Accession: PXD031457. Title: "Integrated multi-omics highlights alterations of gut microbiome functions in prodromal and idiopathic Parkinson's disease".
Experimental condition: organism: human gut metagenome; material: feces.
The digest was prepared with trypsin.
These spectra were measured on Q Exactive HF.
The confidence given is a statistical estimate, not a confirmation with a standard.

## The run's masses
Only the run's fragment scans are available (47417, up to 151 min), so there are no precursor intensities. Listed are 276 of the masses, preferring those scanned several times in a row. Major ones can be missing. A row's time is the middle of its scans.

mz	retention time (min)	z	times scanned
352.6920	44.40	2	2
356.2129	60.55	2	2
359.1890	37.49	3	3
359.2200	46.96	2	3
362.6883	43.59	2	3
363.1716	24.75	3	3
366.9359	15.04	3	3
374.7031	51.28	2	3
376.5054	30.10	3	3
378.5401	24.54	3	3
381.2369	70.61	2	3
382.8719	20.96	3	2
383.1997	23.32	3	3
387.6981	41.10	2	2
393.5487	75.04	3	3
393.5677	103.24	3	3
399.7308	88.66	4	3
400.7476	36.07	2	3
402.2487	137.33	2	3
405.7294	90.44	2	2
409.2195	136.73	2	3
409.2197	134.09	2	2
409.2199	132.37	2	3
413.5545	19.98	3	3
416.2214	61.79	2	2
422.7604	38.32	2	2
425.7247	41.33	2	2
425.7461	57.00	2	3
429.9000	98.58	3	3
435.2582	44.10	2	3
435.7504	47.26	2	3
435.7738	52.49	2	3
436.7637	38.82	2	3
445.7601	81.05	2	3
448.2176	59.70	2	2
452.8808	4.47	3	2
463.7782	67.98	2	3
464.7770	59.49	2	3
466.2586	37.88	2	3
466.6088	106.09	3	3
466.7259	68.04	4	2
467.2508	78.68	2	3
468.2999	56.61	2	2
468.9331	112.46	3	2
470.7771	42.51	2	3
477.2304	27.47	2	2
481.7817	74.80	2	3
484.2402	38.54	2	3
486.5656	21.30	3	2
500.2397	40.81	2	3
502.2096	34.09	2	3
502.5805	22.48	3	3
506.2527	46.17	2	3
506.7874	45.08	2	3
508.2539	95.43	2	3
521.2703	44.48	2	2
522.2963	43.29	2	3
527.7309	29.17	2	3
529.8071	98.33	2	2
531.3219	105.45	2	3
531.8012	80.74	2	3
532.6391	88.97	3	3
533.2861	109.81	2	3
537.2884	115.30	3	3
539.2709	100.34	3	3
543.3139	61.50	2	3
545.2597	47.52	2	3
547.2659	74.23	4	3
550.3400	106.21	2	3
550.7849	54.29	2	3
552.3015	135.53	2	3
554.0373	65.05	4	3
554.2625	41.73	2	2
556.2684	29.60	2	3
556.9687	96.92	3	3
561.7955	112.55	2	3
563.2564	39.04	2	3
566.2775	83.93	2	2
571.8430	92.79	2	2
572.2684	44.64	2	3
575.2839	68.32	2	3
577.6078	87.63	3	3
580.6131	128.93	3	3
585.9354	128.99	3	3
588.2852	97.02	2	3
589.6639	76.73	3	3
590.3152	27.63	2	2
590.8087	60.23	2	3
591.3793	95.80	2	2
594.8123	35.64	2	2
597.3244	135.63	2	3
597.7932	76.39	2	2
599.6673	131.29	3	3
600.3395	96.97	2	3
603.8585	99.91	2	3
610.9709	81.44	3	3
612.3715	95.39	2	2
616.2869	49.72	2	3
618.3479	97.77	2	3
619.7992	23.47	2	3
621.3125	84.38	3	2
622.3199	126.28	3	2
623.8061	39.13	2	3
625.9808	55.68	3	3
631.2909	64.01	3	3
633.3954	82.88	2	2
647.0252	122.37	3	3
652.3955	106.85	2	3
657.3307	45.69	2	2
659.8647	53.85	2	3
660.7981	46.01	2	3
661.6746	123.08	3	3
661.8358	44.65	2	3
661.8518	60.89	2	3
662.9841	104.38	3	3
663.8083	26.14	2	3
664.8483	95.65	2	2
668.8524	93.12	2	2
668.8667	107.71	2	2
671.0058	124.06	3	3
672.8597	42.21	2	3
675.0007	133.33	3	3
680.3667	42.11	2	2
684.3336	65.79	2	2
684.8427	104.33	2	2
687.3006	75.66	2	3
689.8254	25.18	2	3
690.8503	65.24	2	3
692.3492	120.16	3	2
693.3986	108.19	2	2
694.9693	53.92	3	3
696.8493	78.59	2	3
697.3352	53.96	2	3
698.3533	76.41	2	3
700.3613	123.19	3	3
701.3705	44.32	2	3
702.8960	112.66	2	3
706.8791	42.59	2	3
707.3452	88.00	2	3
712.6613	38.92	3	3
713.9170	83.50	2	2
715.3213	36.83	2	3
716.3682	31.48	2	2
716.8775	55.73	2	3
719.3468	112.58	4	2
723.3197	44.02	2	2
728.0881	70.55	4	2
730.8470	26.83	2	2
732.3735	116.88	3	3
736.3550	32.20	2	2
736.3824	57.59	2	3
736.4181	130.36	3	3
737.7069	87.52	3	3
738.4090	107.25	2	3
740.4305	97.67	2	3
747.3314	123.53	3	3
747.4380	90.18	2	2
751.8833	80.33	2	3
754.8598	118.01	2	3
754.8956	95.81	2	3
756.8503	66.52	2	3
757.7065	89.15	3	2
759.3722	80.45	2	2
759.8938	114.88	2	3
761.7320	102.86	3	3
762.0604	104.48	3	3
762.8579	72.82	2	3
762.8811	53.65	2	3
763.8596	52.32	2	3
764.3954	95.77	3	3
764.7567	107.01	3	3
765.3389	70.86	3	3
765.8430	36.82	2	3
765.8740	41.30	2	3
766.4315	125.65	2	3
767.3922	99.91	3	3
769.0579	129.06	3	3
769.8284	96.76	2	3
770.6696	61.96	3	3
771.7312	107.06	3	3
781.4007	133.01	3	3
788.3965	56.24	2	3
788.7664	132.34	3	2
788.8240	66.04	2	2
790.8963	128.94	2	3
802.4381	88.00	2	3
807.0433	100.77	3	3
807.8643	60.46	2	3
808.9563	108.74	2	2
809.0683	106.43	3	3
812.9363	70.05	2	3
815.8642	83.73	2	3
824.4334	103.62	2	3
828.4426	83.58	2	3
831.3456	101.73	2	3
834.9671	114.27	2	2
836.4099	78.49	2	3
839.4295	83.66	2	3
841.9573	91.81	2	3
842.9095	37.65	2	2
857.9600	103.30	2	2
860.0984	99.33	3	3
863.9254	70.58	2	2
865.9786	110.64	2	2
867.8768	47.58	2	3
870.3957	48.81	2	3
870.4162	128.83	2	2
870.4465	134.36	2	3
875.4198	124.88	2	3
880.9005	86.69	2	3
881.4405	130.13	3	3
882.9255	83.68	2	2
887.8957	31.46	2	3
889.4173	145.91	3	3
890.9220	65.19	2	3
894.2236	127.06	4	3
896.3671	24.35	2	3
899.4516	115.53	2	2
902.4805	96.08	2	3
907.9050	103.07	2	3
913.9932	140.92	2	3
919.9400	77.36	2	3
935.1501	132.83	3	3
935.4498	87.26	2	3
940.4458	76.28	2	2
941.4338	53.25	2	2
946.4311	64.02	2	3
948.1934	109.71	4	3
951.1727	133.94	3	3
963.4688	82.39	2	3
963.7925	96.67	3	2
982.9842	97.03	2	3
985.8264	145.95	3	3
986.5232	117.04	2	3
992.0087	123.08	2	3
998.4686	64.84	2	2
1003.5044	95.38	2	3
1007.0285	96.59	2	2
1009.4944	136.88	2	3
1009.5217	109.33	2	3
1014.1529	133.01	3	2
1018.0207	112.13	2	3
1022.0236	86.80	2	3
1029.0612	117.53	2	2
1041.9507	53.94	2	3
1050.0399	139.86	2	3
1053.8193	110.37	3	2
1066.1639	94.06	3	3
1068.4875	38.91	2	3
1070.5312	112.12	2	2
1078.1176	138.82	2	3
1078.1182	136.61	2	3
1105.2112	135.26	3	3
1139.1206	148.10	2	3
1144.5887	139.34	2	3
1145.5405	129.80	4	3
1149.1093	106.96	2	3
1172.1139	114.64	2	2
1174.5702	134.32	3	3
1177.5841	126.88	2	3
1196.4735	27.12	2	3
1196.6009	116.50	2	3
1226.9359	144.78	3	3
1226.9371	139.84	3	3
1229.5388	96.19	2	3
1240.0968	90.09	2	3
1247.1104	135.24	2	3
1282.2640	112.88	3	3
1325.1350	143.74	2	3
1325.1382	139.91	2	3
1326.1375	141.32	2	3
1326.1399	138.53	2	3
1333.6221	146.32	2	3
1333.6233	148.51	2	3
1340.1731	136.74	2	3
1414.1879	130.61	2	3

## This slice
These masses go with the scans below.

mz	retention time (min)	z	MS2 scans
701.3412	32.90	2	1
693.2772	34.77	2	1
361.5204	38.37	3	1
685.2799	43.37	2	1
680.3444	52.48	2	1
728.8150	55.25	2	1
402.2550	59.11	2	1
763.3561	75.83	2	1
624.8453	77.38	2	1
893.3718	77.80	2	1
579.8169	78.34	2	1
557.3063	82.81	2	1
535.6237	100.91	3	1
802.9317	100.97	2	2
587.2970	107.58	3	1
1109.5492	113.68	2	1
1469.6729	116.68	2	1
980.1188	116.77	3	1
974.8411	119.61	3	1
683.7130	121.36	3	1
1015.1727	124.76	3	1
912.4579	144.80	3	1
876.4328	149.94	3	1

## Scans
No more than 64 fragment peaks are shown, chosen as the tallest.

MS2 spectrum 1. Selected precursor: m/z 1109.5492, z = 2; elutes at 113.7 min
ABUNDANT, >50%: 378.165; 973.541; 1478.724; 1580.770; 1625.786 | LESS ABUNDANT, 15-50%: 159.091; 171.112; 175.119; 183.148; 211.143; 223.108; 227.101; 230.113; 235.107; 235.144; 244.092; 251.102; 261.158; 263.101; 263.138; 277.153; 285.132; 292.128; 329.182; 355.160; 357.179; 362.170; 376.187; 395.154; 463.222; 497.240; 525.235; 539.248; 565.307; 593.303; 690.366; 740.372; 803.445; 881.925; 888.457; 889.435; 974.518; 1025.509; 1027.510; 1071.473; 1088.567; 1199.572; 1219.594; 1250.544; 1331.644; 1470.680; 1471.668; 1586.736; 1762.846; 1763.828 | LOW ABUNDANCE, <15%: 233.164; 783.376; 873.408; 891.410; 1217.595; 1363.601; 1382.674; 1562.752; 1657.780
First choice: GADLVHFFNEDGLGAIVNSSR
Confidence: high, 99%
Alternatives: none close
Peak annotations: 175.12 (y1+); 463.22 (y4+); 803.45 (y8+); 973.54 (y10+); 1088.57 (y11+); 1217.60 (y12+); 1331.64 (y13+); 1478.72 (y14+); 1625.79 (y15+); 1762.85 (y16+); 881.93 (y16++); 244.09 (b3+); 357.18 (b4+); 593.30 (b6+); 740.37 (b7+); 873.41 (y16-NH3++); 329.18 (a4+); 565.31 (a6+)

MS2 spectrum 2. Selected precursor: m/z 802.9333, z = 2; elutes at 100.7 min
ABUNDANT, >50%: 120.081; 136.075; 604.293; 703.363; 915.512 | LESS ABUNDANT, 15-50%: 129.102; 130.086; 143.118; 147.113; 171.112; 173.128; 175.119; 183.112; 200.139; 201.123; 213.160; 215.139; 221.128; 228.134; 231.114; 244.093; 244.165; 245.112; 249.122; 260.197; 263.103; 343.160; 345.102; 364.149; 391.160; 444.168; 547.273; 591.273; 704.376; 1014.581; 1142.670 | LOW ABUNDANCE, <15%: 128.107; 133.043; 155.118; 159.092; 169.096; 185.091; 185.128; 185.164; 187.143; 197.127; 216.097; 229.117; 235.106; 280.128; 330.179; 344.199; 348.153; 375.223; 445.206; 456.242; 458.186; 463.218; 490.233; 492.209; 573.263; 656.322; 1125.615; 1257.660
First choice: VTFDQVLVVGGDDLK
Confidence: high, 99%
Alternatives: none close
Peak annotations: 147.11 (y1+); 260.20 (y2+); 375.22 (y3+); 547.27 (y5+); 604.29 (y6+); 703.36 (y7+); 915.51 (y9+); 1014.58 (y10+); 1257.66 (y12+); 201.12 (b2+); 463.22 (b4+); 591.27 (b5+); 129.10 (y1-H2O+); 130.09 (y1-NH3+); 1125.62 (y11-NH3+); 183.11 (b2-H2O+); 330.18 (b3-H2O+); 445.21 (b4-H2O+); 573.26 (b5-H2O+); 173.13 (a2+); 185.16 (int. VL-CO); 200.14 (int. QV-CO); 213.16 (int. VL); 216.10 (int. DQ-CO); 221.13 (int. TF-CO); 228.13 (int. QV); 229.12 (int. DL); 231.11 (int. TF-H2O); 235.11 (int. FD-CO); 244.09 (int. DQ); 249.12 (int. TF); 263.10 (int. FD); 343.16 (int. DQV); 345.10 (int. GGDD); 364.15 (int. TFD); 391.16 (int. FDQ); 456.24 (int. DQVL); 490.23 (int. FDQV); 492.21 (int. TFDQ); 120.08 (imm F)

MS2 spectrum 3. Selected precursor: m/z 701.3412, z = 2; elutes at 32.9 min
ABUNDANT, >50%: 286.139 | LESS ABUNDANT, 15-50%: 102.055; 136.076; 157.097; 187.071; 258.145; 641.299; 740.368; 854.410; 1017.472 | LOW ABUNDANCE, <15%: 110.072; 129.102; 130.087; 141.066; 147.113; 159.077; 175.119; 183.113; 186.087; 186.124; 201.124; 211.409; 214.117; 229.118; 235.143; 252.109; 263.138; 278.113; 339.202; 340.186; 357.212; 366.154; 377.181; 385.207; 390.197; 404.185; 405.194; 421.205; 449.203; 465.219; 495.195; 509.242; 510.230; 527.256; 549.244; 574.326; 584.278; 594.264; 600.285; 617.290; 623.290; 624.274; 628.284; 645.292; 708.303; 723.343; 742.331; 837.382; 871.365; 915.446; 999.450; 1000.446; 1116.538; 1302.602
First choice: VGEVYNVGGHNEK
Confidence: high, 99%
Alternatives: none close
Peak annotations: 147.11 (y1+); 390.20 (y3+); 527.26 (y4+); 584.28 (y5+); 641.30 (y6+); 740.37 (y7+); 854.41 (y8+); 1017.47 (y9+); 509.24 (y9++); 1116.54 (y10+); 623.29 (y11++); 1302.60 (y12+); 157.10 (b2+); 286.14 (b3+); 385.21 (b4+); 628.28 (b12++); 130.09 (y1-NH3+); 510.23 (y4-NH3+); 624.27 (y6-NH3+); 723.34 (y7-NH3+); 837.38 (y8-NH3+); 1000.45 (y9-NH3+); 645.29 (b6-NH3+); 129.10 (a2+); 258.15 (a3+); 357.21 (a4+); 159.08 (int. GE-CO); 186.12 (int. NV-CO); 187.07 (int. GE); 201.12 (int. EV-CO); 214.12 (int. NV); 229.12 (int. EV); 235.14 (int. VY-CO); 252.11 (int. HN); 263.14 (int. VY); 278.11 (int. YN); 366.15 (int. GGHN); 377.18 (int. VYN); 449.20 (int. GEVY); 102.06 (imm E); 110.07 (imm H); 136.08 (imm Y)

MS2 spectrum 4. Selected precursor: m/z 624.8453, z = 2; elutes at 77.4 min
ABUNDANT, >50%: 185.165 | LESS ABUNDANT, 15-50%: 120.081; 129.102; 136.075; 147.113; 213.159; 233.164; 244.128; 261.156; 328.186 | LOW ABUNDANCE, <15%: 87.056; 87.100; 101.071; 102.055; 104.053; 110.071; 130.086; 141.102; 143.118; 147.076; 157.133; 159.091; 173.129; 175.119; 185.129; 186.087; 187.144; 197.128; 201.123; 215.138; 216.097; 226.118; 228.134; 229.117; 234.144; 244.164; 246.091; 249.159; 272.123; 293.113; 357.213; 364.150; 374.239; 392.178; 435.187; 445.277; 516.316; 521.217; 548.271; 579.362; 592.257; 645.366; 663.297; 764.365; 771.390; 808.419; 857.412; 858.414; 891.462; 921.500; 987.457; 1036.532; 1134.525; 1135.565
First choice: LVDLYEAAINK
Confidence: high, 99%
Alternatives: none close
Peak annotations: 147.11 (y1+); 261.16 (y2+); 374.24 (y3+); 445.28 (y4+); 516.32 (y5+); 808.42 (y7+); 921.50 (y8+); 1036.53 (y9+); 213.16 (b2+); 328.19 (b3+); 129.10 (y1-H2O+); 130.09 (y1-NH3+); 244.13 (y2-NH3+); 357.21 (y3-NH3+); 185.17 (a2+); 157.13 (int. AI-CO); 185.13 (int. AI); 201.12 (int. DL-CO); 228.13 (int. IN); 229.12 (int. DL); 272.12 (int. EAA); 293.11 (int. YE); 364.15 (int. YEA); 392.18 (int. DLY); 435.19 (int. YEAA); 87.06 (imm N); 102.06 (imm E); 136.08 (imm Y)

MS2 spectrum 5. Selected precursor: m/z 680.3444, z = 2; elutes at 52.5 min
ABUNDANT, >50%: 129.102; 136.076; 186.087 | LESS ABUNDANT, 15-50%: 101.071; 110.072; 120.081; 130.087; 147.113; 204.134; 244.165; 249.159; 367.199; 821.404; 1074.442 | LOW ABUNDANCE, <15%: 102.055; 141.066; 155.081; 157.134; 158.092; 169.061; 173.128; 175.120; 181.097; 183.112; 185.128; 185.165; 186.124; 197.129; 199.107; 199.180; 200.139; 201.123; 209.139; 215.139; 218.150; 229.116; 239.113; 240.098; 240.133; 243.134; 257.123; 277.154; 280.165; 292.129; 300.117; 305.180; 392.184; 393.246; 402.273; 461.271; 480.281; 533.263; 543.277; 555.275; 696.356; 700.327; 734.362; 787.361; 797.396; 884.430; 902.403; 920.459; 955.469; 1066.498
First choice: IYQASTSELYGK
Confidence: high, 99%
Alternatives: none close
Peak annotations: 147.11 (y1+); 204.13 (y2+); 367.20 (y3+); 480.28 (y4+); 696.36 (y6+); 797.40 (y7+); 884.43 (y8+); 955.47 (y9+); 277.15 (b2+); 129.10 (y1-H2O+); 130.09 (y1-NH3+); 186.12 (y2-H2O+); 1066.50 (y10-NH3+); 533.26 (y10-H2O++); 249.16 (a2+); 101.07 (imm Q); 102.06 (imm E); 136.08 (imm Y)

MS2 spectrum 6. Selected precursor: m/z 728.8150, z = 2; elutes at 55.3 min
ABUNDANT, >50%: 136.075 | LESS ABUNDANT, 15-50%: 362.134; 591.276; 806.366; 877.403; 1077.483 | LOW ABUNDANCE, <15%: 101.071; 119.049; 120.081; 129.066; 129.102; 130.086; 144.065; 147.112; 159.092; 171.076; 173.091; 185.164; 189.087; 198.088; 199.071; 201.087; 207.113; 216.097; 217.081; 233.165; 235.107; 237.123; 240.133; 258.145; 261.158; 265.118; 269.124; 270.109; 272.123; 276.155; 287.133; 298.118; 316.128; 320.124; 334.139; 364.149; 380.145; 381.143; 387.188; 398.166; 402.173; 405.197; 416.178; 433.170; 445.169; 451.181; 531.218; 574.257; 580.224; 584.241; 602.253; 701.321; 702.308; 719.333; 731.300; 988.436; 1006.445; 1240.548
First choice: DTYAEASQWEEK
Confidence: high, 99%
Alternatives: none close
Peak annotations: 147.11 (y1+); 276.16 (y2+); 405.20 (y3+); 591.28 (y4+); 719.33 (y5+); 806.37 (y6+); 877.40 (y7+); 1006.45 (y8+); 1077.48 (y9+); 1240.55 (y10+); 217.08 (b2+); 380.15 (b3+); 451.18 (b4+); 580.22 (b5+); 129.10 (y1-H2O+); 130.09 (y1-NH3+); 258.15 (y2-H2O+); 387.19 (y3-H2O+); 701.32 (y5-H2O+); 702.31 (y5-NH3+); 988.44 (y8-H2O+); 199.07 (b2-H2O+); 362.13 (b3-H2O+); 433.17 (b4-H2O+); 189.09 (a2+); 173.09 (int. AE-CO); 198.09 (int. SQ-H2O); 201.09 (int. AE); 207.11 (int. YA-CO); 216.10 (int. SQ); 235.11 (int. YA); 237.12 (int. TY-CO); 265.12 (int. TY); 269.12 (int. ASQ-H2O); 272.12 (int. AEA); 287.13 (int. ASQ); 298.12 (int. WE-H2O); 316.13 (int. WE); 364.15 (int. YAE); 402.17 (int. SQW); 416.18 (int. EASQ); 445.17 (int. WEE); 531.22 (int. SQWE); 101.07 (imm Q); 136.08 (imm Y); 159.09 (imm W)

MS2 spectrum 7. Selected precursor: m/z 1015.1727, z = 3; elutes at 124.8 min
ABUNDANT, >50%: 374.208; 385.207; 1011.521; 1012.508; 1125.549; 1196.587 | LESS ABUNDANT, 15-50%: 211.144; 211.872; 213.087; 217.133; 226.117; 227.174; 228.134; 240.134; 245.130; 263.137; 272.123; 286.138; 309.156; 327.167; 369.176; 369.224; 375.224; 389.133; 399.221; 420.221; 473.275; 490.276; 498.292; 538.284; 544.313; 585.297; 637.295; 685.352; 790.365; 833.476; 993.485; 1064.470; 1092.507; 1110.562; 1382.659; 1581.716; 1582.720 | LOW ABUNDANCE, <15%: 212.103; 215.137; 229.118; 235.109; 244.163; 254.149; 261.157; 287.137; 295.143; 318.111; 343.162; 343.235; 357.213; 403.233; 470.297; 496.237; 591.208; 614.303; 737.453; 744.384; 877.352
First choice: IIGDVPIYVAMDSADVWANPTQFYLDK selected as M+2
Confidence: fairly high, 90%
Alternatives: none close
Peak annotations: 375.22 (y3+); 538.28 (y4+); 685.35 (y5+); 1125.55 (y9+); 1196.59 (y10+); 1382.66 (y11+); 227.17 (b2+); 399.22 (b4+); 498.29 (b5+); 357.21 (y3-H2O+); 790.37 (y13-NH3++); 470.30 (a5+); 272.12 (int. GDV); 286.14 (int. IGD); 309.16 (int. PTQ-H2O); 318.11 (int. AMD); 327.17 (int. PTQ); 369.18 (int. GDVP); 374.21 (int. PIY); 385.21 (int. IGDV); 473.28 (int. VPIY); 544.31 (int. PIYVA); 637.30 (int. PTQFY)

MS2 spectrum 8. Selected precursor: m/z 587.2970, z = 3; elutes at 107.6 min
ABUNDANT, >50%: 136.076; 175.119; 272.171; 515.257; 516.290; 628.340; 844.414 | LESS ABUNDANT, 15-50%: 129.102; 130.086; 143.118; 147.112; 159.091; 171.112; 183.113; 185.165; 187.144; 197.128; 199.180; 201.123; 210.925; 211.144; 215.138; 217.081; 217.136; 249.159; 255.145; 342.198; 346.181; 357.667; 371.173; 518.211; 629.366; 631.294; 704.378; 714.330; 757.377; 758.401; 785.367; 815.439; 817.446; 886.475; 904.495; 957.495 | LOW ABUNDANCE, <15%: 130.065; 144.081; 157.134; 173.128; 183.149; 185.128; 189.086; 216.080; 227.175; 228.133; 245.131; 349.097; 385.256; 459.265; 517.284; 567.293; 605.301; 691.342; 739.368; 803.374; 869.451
First choice: M[+15.9949]PC[+57.0215]LITALSELNEPR
Confidence: high, 99%
Alternatives: none close
Peak annotations: 175.12 (y1+); 272.17 (y2+); 515.26 (y4+); 628.34 (y5+); 757.38 (y6+); 844.41 (y7+); 957.50 (y8+); 758.40 (y13++); 518.21 (b4+); 631.29 (b5+); 803.37 (b7+); 255.15 (y2-NH3+); 739.37 (y6-H2O+); 567.29 (b5-CH4SO+); 714.33 (b6-H2O+); 785.37 (b7-H2O+); 371.17 (int. PC[+57.0215]L)

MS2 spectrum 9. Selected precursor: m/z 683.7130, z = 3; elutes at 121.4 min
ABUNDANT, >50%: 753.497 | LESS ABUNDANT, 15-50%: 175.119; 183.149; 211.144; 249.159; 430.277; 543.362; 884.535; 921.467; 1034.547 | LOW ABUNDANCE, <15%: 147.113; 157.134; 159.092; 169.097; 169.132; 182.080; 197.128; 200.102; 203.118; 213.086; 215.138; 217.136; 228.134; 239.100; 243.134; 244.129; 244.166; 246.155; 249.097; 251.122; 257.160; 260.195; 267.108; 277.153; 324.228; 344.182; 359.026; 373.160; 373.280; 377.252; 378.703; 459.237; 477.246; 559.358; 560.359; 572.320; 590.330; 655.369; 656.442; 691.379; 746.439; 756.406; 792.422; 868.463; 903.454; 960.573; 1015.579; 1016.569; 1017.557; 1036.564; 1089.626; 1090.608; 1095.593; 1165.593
First choice: EHPLITTELMMPILGVVR
Confidence: high, 99%
Alternatives: none close
Peak annotations: 175.12 (y1+); 430.28 (y4+); 543.36 (y5+); 656.44 (y6+); 753.50 (y7+); 377.25 (y7++); 884.54 (y8+); 1015.58 (y9+); 267.11 (b2+); 477.25 (b4+); 590.33 (b5+); 691.38 (b6+); 792.42 (b7+); 921.47 (b8+); 1034.55 (b9+); 1165.59 (b10+); 257.16 (y2-NH3+); 249.10 (b2-H2O+); 459.24 (b4-H2O+); 572.32 (b5-H2O+); 903.45 (b8-H2O+); 183.15 (int. PL-CO); 197.13 (int. IT-H2O); 211.14 (int. PL); 215.14 (int. IT); 243.13 (int. EL); 324.23 (int. PLI); 344.18 (int. TEL); 655.37 (int. PLITTE)

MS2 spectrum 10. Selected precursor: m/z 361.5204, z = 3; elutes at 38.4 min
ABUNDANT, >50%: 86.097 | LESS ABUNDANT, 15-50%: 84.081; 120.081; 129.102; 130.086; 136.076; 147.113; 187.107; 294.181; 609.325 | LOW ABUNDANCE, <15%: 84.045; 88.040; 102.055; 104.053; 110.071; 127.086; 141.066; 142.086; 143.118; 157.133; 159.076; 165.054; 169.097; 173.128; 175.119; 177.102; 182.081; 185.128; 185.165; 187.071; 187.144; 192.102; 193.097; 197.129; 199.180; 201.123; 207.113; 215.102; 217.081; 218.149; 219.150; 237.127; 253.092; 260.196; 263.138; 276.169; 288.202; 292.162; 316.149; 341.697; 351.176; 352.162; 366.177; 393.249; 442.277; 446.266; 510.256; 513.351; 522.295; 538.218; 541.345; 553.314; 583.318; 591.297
First choice: DVADVHDIAK
Confidence: high, 99%
Alternatives: none close
Peak annotations: 147.11 (y1+); 218.15 (y2+); 583.32 (y5+); 292.16 (y5++); 341.70 (y6++); 215.10 (b2+); 129.10 (y1-H2O+); 130.09 (y1-NH3+); 201.12 (y2-NH3+); 88.04 (a1+); 187.11 (a2+); 352.16 (int. DVH); 366.18 (int. HDI); 84.08 (imm K-NH3); 86.10 (imm L/I); 110.07 (imm H)

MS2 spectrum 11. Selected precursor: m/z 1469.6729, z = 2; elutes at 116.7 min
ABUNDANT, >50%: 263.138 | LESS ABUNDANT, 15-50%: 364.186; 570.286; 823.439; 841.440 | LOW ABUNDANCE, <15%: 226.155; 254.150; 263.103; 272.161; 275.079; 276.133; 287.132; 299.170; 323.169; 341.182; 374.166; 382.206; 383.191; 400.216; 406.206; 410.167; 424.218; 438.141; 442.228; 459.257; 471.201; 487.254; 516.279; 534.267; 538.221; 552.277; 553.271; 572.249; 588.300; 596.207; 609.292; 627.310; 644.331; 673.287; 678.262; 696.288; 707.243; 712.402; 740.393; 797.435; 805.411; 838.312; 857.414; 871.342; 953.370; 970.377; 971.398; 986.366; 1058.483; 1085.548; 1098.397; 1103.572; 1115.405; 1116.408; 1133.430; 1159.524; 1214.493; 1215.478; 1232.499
First choice: FDFQGTC[+57.0215]NYVLATTGC[+57.0215]PGVSTQGLTPF
Confidence: fairly high, 90%
Alternatives: none close
Peak annotations: 263.14 (y2+); 364.19 (y3+); 1103.57 (y11+); 263.10 (b2+); 410.17 (b3+); 538.22 (b4+); 696.29 (b6+); 970.38 (b8+); 1133.43 (b9+); 1232.50 (b10+); 459.26 (y4-H2O+); 516.28 (y5-H2O+); 644.33 (y6-H2O+); 1085.55 (y11-H2O+); 838.31 (b7-H2O+); 1115.41 (b9-H2O+); 1116.41 (b9-NH3+); 1214.49 (b10-H2O+); 1215.48 (b10-NH3+); 254.15 (int. PGV); 272.16 (int. GLT); 275.08 (int. C[+57.0215]N); 276.13 (int. FQ); 287.13 (int. QGT); 299.17 (int. QGL); 341.18 (int. PGVS); 374.17 (int. STQG); 400.22 (int. TQGL); 438.14 (int. C[+57.0215]NY); 442.23 (int. PGVST); 570.29 (int. PGVSTQ)

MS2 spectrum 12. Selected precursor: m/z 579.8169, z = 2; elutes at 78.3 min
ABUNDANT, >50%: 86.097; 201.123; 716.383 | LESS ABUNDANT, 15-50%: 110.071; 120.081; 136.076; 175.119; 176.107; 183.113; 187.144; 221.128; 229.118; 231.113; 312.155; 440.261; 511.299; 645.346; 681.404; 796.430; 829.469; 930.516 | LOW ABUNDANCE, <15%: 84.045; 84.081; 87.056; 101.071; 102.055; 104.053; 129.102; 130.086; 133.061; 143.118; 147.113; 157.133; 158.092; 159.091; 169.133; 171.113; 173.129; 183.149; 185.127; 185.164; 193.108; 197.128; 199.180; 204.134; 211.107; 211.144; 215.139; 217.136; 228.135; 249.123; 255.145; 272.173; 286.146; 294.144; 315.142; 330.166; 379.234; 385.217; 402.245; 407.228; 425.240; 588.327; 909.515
First choice: EVTLAGWVQR
Confidence: high, 99%
Alternatives: none close
Peak annotations: 175.12 (y1+); 402.25 (y3+); 588.33 (y4+); 645.35 (y5+); 716.38 (y6+); 829.47 (y7+); 930.52 (y8+); 229.12 (b2+); 330.17 (b3+); 158.09 (y1-NH3+); 385.22 (y3-NH3+); 211.11 (b2-H2O+); 312.16 (b3-H2O+); 425.24 (b4-H2O+); 102.06 (a1+); 201.12 (a2+); 157.13 (int. LA-CO); 185.13 (int. LA); 187.14 (int. TL-CO); 197.13 (int. TL-H2O); 215.14 (int. TL); 228.14 (int. VQ); 84.05 (imm E-H2O); 86.10 (imm L/I); 101.07 (imm Q); 159.09 (imm W)

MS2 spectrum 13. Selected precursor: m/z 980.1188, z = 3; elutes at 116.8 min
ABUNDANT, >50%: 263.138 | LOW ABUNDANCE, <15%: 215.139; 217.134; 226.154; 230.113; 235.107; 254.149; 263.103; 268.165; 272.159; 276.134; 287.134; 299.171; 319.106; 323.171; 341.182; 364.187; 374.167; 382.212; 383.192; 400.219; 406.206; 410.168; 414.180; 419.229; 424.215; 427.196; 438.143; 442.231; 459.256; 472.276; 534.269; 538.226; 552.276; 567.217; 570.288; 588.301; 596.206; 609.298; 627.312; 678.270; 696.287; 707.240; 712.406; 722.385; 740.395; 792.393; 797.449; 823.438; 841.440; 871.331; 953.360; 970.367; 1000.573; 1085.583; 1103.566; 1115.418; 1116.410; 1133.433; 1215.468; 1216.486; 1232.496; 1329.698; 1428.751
The same neutral mass as scan 11, at another charge and at about the same time. The peaks in common include that scan's b4+, b6+, b8+, b9+, b10+, y2+, y3+ and y11+.
First choice: FDFQGTC[+57.0215]NYVLATTGC[+57.0215]PGVSTQGLTPF
Confidence: fairly high, 90%
Alternatives: none close
Peak annotations: 263.14 (y2+); 364.19 (y3+); 1103.57 (y11+); 263.10 (b2+); 410.17 (b3+); 538.23 (b4+); 696.29 (b6+); 970.37 (b8+); 1133.43 (b9+); 1232.50 (b10+); 459.26 (y4-H2O+); 1115.42 (b9-H2O+); 1116.41 (b9-NH3+); 1215.47 (b10-NH3+); 235.11 (a2+); 215.14 (int. LT); 230.11 (int. TQ); 254.15 (int. PGV); 272.16 (int. GLT); 276.13 (int. FQ); 287.13 (int. QGT); 299.17 (int. QGL); 319.11 (int. GTC[+57.0215]); 341.18 (int. PGVS); 374.17 (int. STQG); 400.22 (int. TQGL); 414.18 (int. C[+57.0215]PGV); 438.14 (int. C[+57.0215]NY); 442.23 (int. PGVST); 570.29 (int. PGVSTQ)

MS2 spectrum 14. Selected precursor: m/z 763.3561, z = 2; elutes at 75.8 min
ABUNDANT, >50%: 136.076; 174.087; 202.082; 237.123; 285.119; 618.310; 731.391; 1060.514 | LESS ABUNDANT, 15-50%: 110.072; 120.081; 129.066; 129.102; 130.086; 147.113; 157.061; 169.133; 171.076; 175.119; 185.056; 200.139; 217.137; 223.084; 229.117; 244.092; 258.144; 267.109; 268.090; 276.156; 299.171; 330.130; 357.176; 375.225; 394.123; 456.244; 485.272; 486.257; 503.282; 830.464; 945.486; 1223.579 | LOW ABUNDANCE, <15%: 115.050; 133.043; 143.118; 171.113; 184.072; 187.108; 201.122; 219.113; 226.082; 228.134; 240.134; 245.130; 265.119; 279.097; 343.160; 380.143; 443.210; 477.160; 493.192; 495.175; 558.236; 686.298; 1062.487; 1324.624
First choice: NSTYDDVLDQVEK
Confidence: high, 99%
Alternatives: none close
Peak annotations: 147.11 (y1+); 276.16 (y2+); 375.23 (y3+); 503.28 (y4+); 618.31 (y5+); 731.39 (y6+); 830.46 (y7+); 945.49 (y8+); 1060.51 (y9+); 1223.58 (y10+); 1324.62 (y11+); 202.08 (b2+); 129.10 (y1-H2O+); 130.09 (y1-NH3+); 258.14 (y2-H2O+); 485.27 (y4-H2O+); 486.26 (y4-NH3+); 184.07 (b2-H2O+); 185.06 (b2-NH3+); 285.12 (b3-H2O+); 174.09 (a2+); 200.14 (int. QV-CO); 201.12 (int. LD-CO); 228.13 (int. QV); 229.12 (int. LD); 237.12 (int. TY-CO); 244.09 (int. DQ); 265.12 (int. TY); 279.10 (int. YD); 330.13 (int. DDV); 343.16 (int. DQV); 357.18 (int. LDQ); 380.14 (int. TYD); 394.12 (int. YDD); 443.21 (int. DDVL); 456.24 (int. VLDQ); 493.19 (int. YDDV); 495.18 (int. TYDD); 136.08 (imm Y)

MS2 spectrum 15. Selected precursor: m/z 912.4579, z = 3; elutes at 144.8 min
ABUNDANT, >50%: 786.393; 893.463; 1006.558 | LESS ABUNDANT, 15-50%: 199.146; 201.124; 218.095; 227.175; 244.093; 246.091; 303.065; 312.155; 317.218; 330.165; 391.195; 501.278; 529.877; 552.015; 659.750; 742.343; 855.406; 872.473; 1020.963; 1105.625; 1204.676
First choice: no peptide assigned

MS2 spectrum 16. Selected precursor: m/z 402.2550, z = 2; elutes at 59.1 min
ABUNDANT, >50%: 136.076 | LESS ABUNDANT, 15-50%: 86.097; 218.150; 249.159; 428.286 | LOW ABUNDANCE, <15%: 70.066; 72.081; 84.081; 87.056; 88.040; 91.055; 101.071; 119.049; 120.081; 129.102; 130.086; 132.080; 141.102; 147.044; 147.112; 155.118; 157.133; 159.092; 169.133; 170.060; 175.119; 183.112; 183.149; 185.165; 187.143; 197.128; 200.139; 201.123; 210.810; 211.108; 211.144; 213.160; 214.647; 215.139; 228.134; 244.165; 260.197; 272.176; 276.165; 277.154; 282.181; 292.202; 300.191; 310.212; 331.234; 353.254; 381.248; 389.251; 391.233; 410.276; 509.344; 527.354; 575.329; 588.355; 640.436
First choice: YIVPIAK
Confidence: high, 99%
Alternatives: none close
Peak annotations: 147.11 (y1+); 218.15 (y2+); 331.23 (y3+); 428.29 (y4+); 214.65 (y4++); 527.35 (y5+); 640.44 (y6+); 277.15 (b2+); 129.10 (y1-H2O+); 130.09 (y1-NH3+); 200.14 (y2-H2O+); 201.12 (y2-NH3+); 410.28 (y4-H2O+); 249.16 (a2+); 169.13 (int. VP-CO); 183.15 (int. PI-CO); 185.17 (int. IV-CO); 197.13 (int. VP); 211.14 (int. PI); 213.16 (int. IV); 282.18 (int. PIA); 310.21 (int. IVP); 381.25 (int. VPIA); 70.07 (imm P); 72.08 (imm V); 84.08 (imm K-NH3); 86.10 (imm L/I); 136.08 (imm Y)

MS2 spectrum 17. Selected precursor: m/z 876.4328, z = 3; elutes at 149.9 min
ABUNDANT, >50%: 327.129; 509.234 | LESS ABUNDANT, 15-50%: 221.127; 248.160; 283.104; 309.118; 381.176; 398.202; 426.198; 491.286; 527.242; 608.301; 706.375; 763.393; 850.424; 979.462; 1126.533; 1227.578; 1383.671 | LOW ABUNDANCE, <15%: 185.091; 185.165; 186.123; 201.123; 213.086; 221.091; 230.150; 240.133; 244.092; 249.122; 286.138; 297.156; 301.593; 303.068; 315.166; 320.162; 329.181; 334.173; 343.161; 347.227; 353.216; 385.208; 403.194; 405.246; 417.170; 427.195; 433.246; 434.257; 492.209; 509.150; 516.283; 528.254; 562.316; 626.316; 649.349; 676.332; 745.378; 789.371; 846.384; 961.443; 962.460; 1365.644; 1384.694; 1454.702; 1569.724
First choice: no reliable match

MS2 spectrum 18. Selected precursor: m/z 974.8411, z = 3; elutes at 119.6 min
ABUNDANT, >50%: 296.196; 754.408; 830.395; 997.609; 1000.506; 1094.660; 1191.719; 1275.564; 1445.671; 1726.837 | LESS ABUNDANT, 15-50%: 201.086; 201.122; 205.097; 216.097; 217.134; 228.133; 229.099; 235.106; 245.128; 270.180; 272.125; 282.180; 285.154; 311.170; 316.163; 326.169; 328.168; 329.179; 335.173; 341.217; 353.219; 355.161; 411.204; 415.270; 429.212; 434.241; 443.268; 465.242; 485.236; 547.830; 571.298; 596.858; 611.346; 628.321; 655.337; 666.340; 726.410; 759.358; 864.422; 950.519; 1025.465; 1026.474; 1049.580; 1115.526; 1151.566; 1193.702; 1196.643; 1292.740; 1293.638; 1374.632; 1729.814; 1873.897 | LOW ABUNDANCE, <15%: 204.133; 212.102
First choice: LGVAEAGGVPVVFPAIAVC[+57.0215]DGIAMGHVGMK
Confidence: high, 99%
Alternatives: none close
Peak annotations: 335.17 (y3+); 434.24 (y4+); 571.30 (y5+); 628.32 (y6+); 759.36 (y7+); 830.40 (y8+); 1000.51 (y10+); 1115.53 (y11+); 1275.56 (y12+); 1374.63 (y13+); 1445.67 (y14+); 1726.84 (y17+); 1873.90 (y18+); 270.18 (b3+); 341.22 (b4+); 655.34 (b8+); 754.41 (b9+); 950.52 (b11+); 1049.58 (b12+); 726.41 (a9+); 228.13 (int. GVA); 272.13 (int. AEA); 282.18 (int. PAI); 285.15 (int. AGGV); 296.20 (int. VPV); 311.17 (int. GGVP); 316.16 (int. FPA); 353.22 (int. GVPV)

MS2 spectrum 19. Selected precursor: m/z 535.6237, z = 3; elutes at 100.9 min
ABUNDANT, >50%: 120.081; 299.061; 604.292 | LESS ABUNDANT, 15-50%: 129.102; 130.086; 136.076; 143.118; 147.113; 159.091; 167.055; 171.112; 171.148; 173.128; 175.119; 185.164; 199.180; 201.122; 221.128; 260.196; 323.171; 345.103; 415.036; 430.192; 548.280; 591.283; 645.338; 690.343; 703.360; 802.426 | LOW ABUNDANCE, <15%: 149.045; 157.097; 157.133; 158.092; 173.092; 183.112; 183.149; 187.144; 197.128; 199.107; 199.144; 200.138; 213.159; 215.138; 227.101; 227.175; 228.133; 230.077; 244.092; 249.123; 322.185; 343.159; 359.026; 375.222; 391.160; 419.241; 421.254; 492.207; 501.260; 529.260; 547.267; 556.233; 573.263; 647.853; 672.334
The same neutral mass as scan 2, at another charge and at about the same time. Recurring here: that scan's b2+, y1+, y2+, y3+, y5+, y6+ and y7+.
First choice: VTFDQVLVVGGDDLK
Confidence: high, 99%
Alternatives: none close
Peak annotations: 147.11 (y1+); 260.20 (y2+); 375.22 (y3+); 547.27 (y5+); 604.29 (y6+); 703.36 (y7+); 802.43 (y8+); 201.12 (b2+); 690.34 (b6+); 129.10 (y1-H2O+); 130.09 (y1-NH3+); 529.26 (y5-H2O+); 183.11 (b2-H2O+); 573.26 (b5-H2O+); 672.33 (b6-H2O+); 173.13 (a2+); 230.08 (int. GGD); 343.16 (int. DQV); 345.10 (int. GGDD); 391.16 (int. FDQ); 492.21 (int. TFDQ); 120.08 (imm F)

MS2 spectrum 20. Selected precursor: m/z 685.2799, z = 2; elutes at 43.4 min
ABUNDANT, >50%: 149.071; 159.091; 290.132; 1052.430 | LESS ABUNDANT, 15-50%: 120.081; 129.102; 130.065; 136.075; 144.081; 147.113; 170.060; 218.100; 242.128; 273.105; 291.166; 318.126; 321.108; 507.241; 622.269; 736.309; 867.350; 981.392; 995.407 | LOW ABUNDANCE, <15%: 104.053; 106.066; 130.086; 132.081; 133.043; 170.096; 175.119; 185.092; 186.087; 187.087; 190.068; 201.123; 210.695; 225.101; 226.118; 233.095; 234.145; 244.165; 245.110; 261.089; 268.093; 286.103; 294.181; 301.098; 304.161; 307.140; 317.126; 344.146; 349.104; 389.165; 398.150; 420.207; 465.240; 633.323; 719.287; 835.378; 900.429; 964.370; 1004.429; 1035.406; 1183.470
First choice: WMANMNDSEGSK
Confidence: high, 99%
Alternatives: none close
Peak annotations: 147.11 (y1+); 234.15 (y2+); 291.17 (y3+); 420.21 (y4+); 507.24 (y5+); 622.27 (y6+); 736.31 (y7+); 867.35 (y8+); 981.39 (y9+); 1052.43 (y10+); 1183.47 (y11+); 318.13 (b2+); 389.17 (b3+); 129.10 (y1-H2O+); 130.09 (y1-NH3+); 719.29 (y7-NH3+); 964.37 (y9-NH3+); 1035.41 (y10-NH3+); 290.13 (a2+); 186.09 (int. AN); 317.13 (int. MAN); 104.05 (imm M); 159.09 (imm W)

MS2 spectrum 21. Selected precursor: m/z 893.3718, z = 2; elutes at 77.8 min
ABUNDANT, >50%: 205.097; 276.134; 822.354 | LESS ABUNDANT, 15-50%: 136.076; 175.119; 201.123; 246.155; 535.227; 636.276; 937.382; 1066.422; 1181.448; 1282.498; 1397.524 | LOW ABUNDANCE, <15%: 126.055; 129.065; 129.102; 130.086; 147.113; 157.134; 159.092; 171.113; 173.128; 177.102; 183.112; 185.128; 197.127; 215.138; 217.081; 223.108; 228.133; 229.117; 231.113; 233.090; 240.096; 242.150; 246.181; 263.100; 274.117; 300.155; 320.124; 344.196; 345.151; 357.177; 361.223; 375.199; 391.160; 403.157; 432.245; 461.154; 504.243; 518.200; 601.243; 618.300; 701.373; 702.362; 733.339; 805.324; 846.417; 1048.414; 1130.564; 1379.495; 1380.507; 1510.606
First choice: FGALDTDEDWTC[+57.0215]EAR
Confidence: high, 99%
Alternatives: none close
Peak annotations: 175.12 (y1+); 246.16 (y2+); 375.20 (y3+); 535.23 (y4+); 636.28 (y5+); 822.35 (y6+); 937.38 (y7+); 1066.42 (y8+); 1181.45 (y9+); 1282.50 (y10+); 1397.52 (y11+); 1510.61 (y12+); 205.10 (b2+); 276.13 (b3+); 504.24 (b5+); 518.20 (y4-NH3+); 805.32 (y6-NH3+); 1048.41 (y8-H2O+); 1380.51 (y11-NH3+); 177.10 (a2+); 129.07 (int. GA); 157.13 (int. AL-CO); 185.13 (int. AL); 201.12 (int. LD-CO); 217.08 (int. DT); 229.12 (int. LD); 242.15 (int. GAL); 300.16 (int. ALD); 357.18 (int. GALD); 403.16 (int. DWT); 159.09 (imm W)

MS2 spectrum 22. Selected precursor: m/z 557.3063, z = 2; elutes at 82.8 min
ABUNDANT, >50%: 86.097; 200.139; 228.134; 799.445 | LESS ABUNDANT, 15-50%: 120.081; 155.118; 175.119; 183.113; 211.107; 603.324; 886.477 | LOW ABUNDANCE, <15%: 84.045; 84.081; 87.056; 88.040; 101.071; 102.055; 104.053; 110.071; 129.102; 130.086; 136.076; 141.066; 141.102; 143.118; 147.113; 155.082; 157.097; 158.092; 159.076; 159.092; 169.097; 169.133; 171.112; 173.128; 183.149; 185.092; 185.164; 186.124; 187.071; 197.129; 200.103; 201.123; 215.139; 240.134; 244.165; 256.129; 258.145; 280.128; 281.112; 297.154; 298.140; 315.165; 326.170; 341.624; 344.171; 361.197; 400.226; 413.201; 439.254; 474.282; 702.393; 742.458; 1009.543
First choice: NLSPVEIWR
Confidence: high, 99%
Alternatives: none close
Peak annotations: 175.12 (y1+); 361.20 (y2+); 474.28 (y3+); 603.32 (y4+); 702.39 (y5+); 799.45 (y6+); 400.23 (y6++); 886.48 (y7+); 228.13 (b2+); 315.17 (b3+); 158.09 (y1-NH3+); 344.17 (y2-NH3+); 211.11 (b2-NH3+); 297.15 (b3-H2O+); 298.14 (b3-NH3+); 87.06 (a1+); 200.14 (a2+); 157.10 (int. SP-CO); 169.13 (int. PV-CO); 173.13 (int. LS-CO); 183.11 (int. LS-H2O); 185.09 (int. SP); 197.13 (int. PV); 201.12 (int. LS); 326.17 (int. PVE); 413.20 (int. SPVE); 439.25 (int. PVEI); 84.05 (imm E-H2O); 86.10 (imm L/I); 102.06 (imm E); 159.09 (imm W)

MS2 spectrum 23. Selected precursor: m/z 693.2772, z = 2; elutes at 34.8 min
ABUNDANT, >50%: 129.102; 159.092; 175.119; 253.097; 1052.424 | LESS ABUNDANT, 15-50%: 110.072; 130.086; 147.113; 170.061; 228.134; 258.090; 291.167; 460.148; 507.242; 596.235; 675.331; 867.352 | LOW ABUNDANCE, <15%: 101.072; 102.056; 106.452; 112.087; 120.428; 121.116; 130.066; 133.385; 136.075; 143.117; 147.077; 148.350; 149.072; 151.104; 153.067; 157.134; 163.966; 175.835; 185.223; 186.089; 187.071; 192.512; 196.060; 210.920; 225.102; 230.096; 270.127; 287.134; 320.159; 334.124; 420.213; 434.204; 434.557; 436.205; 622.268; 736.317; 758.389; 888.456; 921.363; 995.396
Relative to scan 20, the neutral mass is about 15.99 Da heavier. The peaks in common include scan 20's y1+, y3+, y4+, y5+, y6+, y7+, y8+ and y10+. Moved by the same mass: that scan's b2+ to 334.12.
First choice: WM[+15.9949]ANMNDSEGSK
Confidence: high, 99%
Alternatives: none close
Peak annotations: 147.11 (y1+); 291.17 (y3+); 420.21 (y4+); 507.24 (y5+); 622.27 (y6+); 736.32 (y7+); 867.35 (y8+); 1052.42 (y10+); 334.12 (b2+); 129.10 (y1-H2O+); 130.09 (y1-NH3+); 102.06 (imm E); 159.09 (imm W)

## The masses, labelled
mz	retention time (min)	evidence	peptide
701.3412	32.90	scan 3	VGEVYNVGGHNEK
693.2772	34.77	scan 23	WM[+15.9949]ANMNDSEGSK
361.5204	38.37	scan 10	DVADVHDIAK
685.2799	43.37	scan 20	WMANMNDSEGSK
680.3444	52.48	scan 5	IYQASTSELYGK
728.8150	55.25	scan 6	DTYAEASQWEEK
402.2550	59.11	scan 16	YIVPIAK
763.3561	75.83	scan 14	NSTYDDVLDQVEK
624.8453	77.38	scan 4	LVDLYEAAINK
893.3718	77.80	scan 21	FGALDTDEDWTC[+57.0215]EAR
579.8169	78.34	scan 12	EVTLAGWVQR
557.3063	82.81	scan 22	NLSPVEIWR
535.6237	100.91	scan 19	VTFDQVLVVGGDDLK
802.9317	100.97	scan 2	VTFDQVLVVGGDDLK
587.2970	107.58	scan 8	M[+15.9949]PC[+57.0215]LITALSELNEPR
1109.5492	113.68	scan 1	GADLVHFFNEDGLGAIVNSSR
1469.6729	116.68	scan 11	FDFQGTC[+57.0215]NYVLATTGC[+57.0215]PGVSTQGLTPF
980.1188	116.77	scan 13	FDFQGTC[+57.0215]NYVLATTGC[+57.0215]PGVSTQGLTPF
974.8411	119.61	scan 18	LGVAEAGGVPVVFPAIAVC[+57.0215]DGIAMGHVGMK
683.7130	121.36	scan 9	EHPLITTELMMPILGVVR
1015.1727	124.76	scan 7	IIGDVPIYVAMDSADVWANPTQFYLDK selected as M+2
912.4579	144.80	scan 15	unknown
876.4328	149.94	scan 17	unknown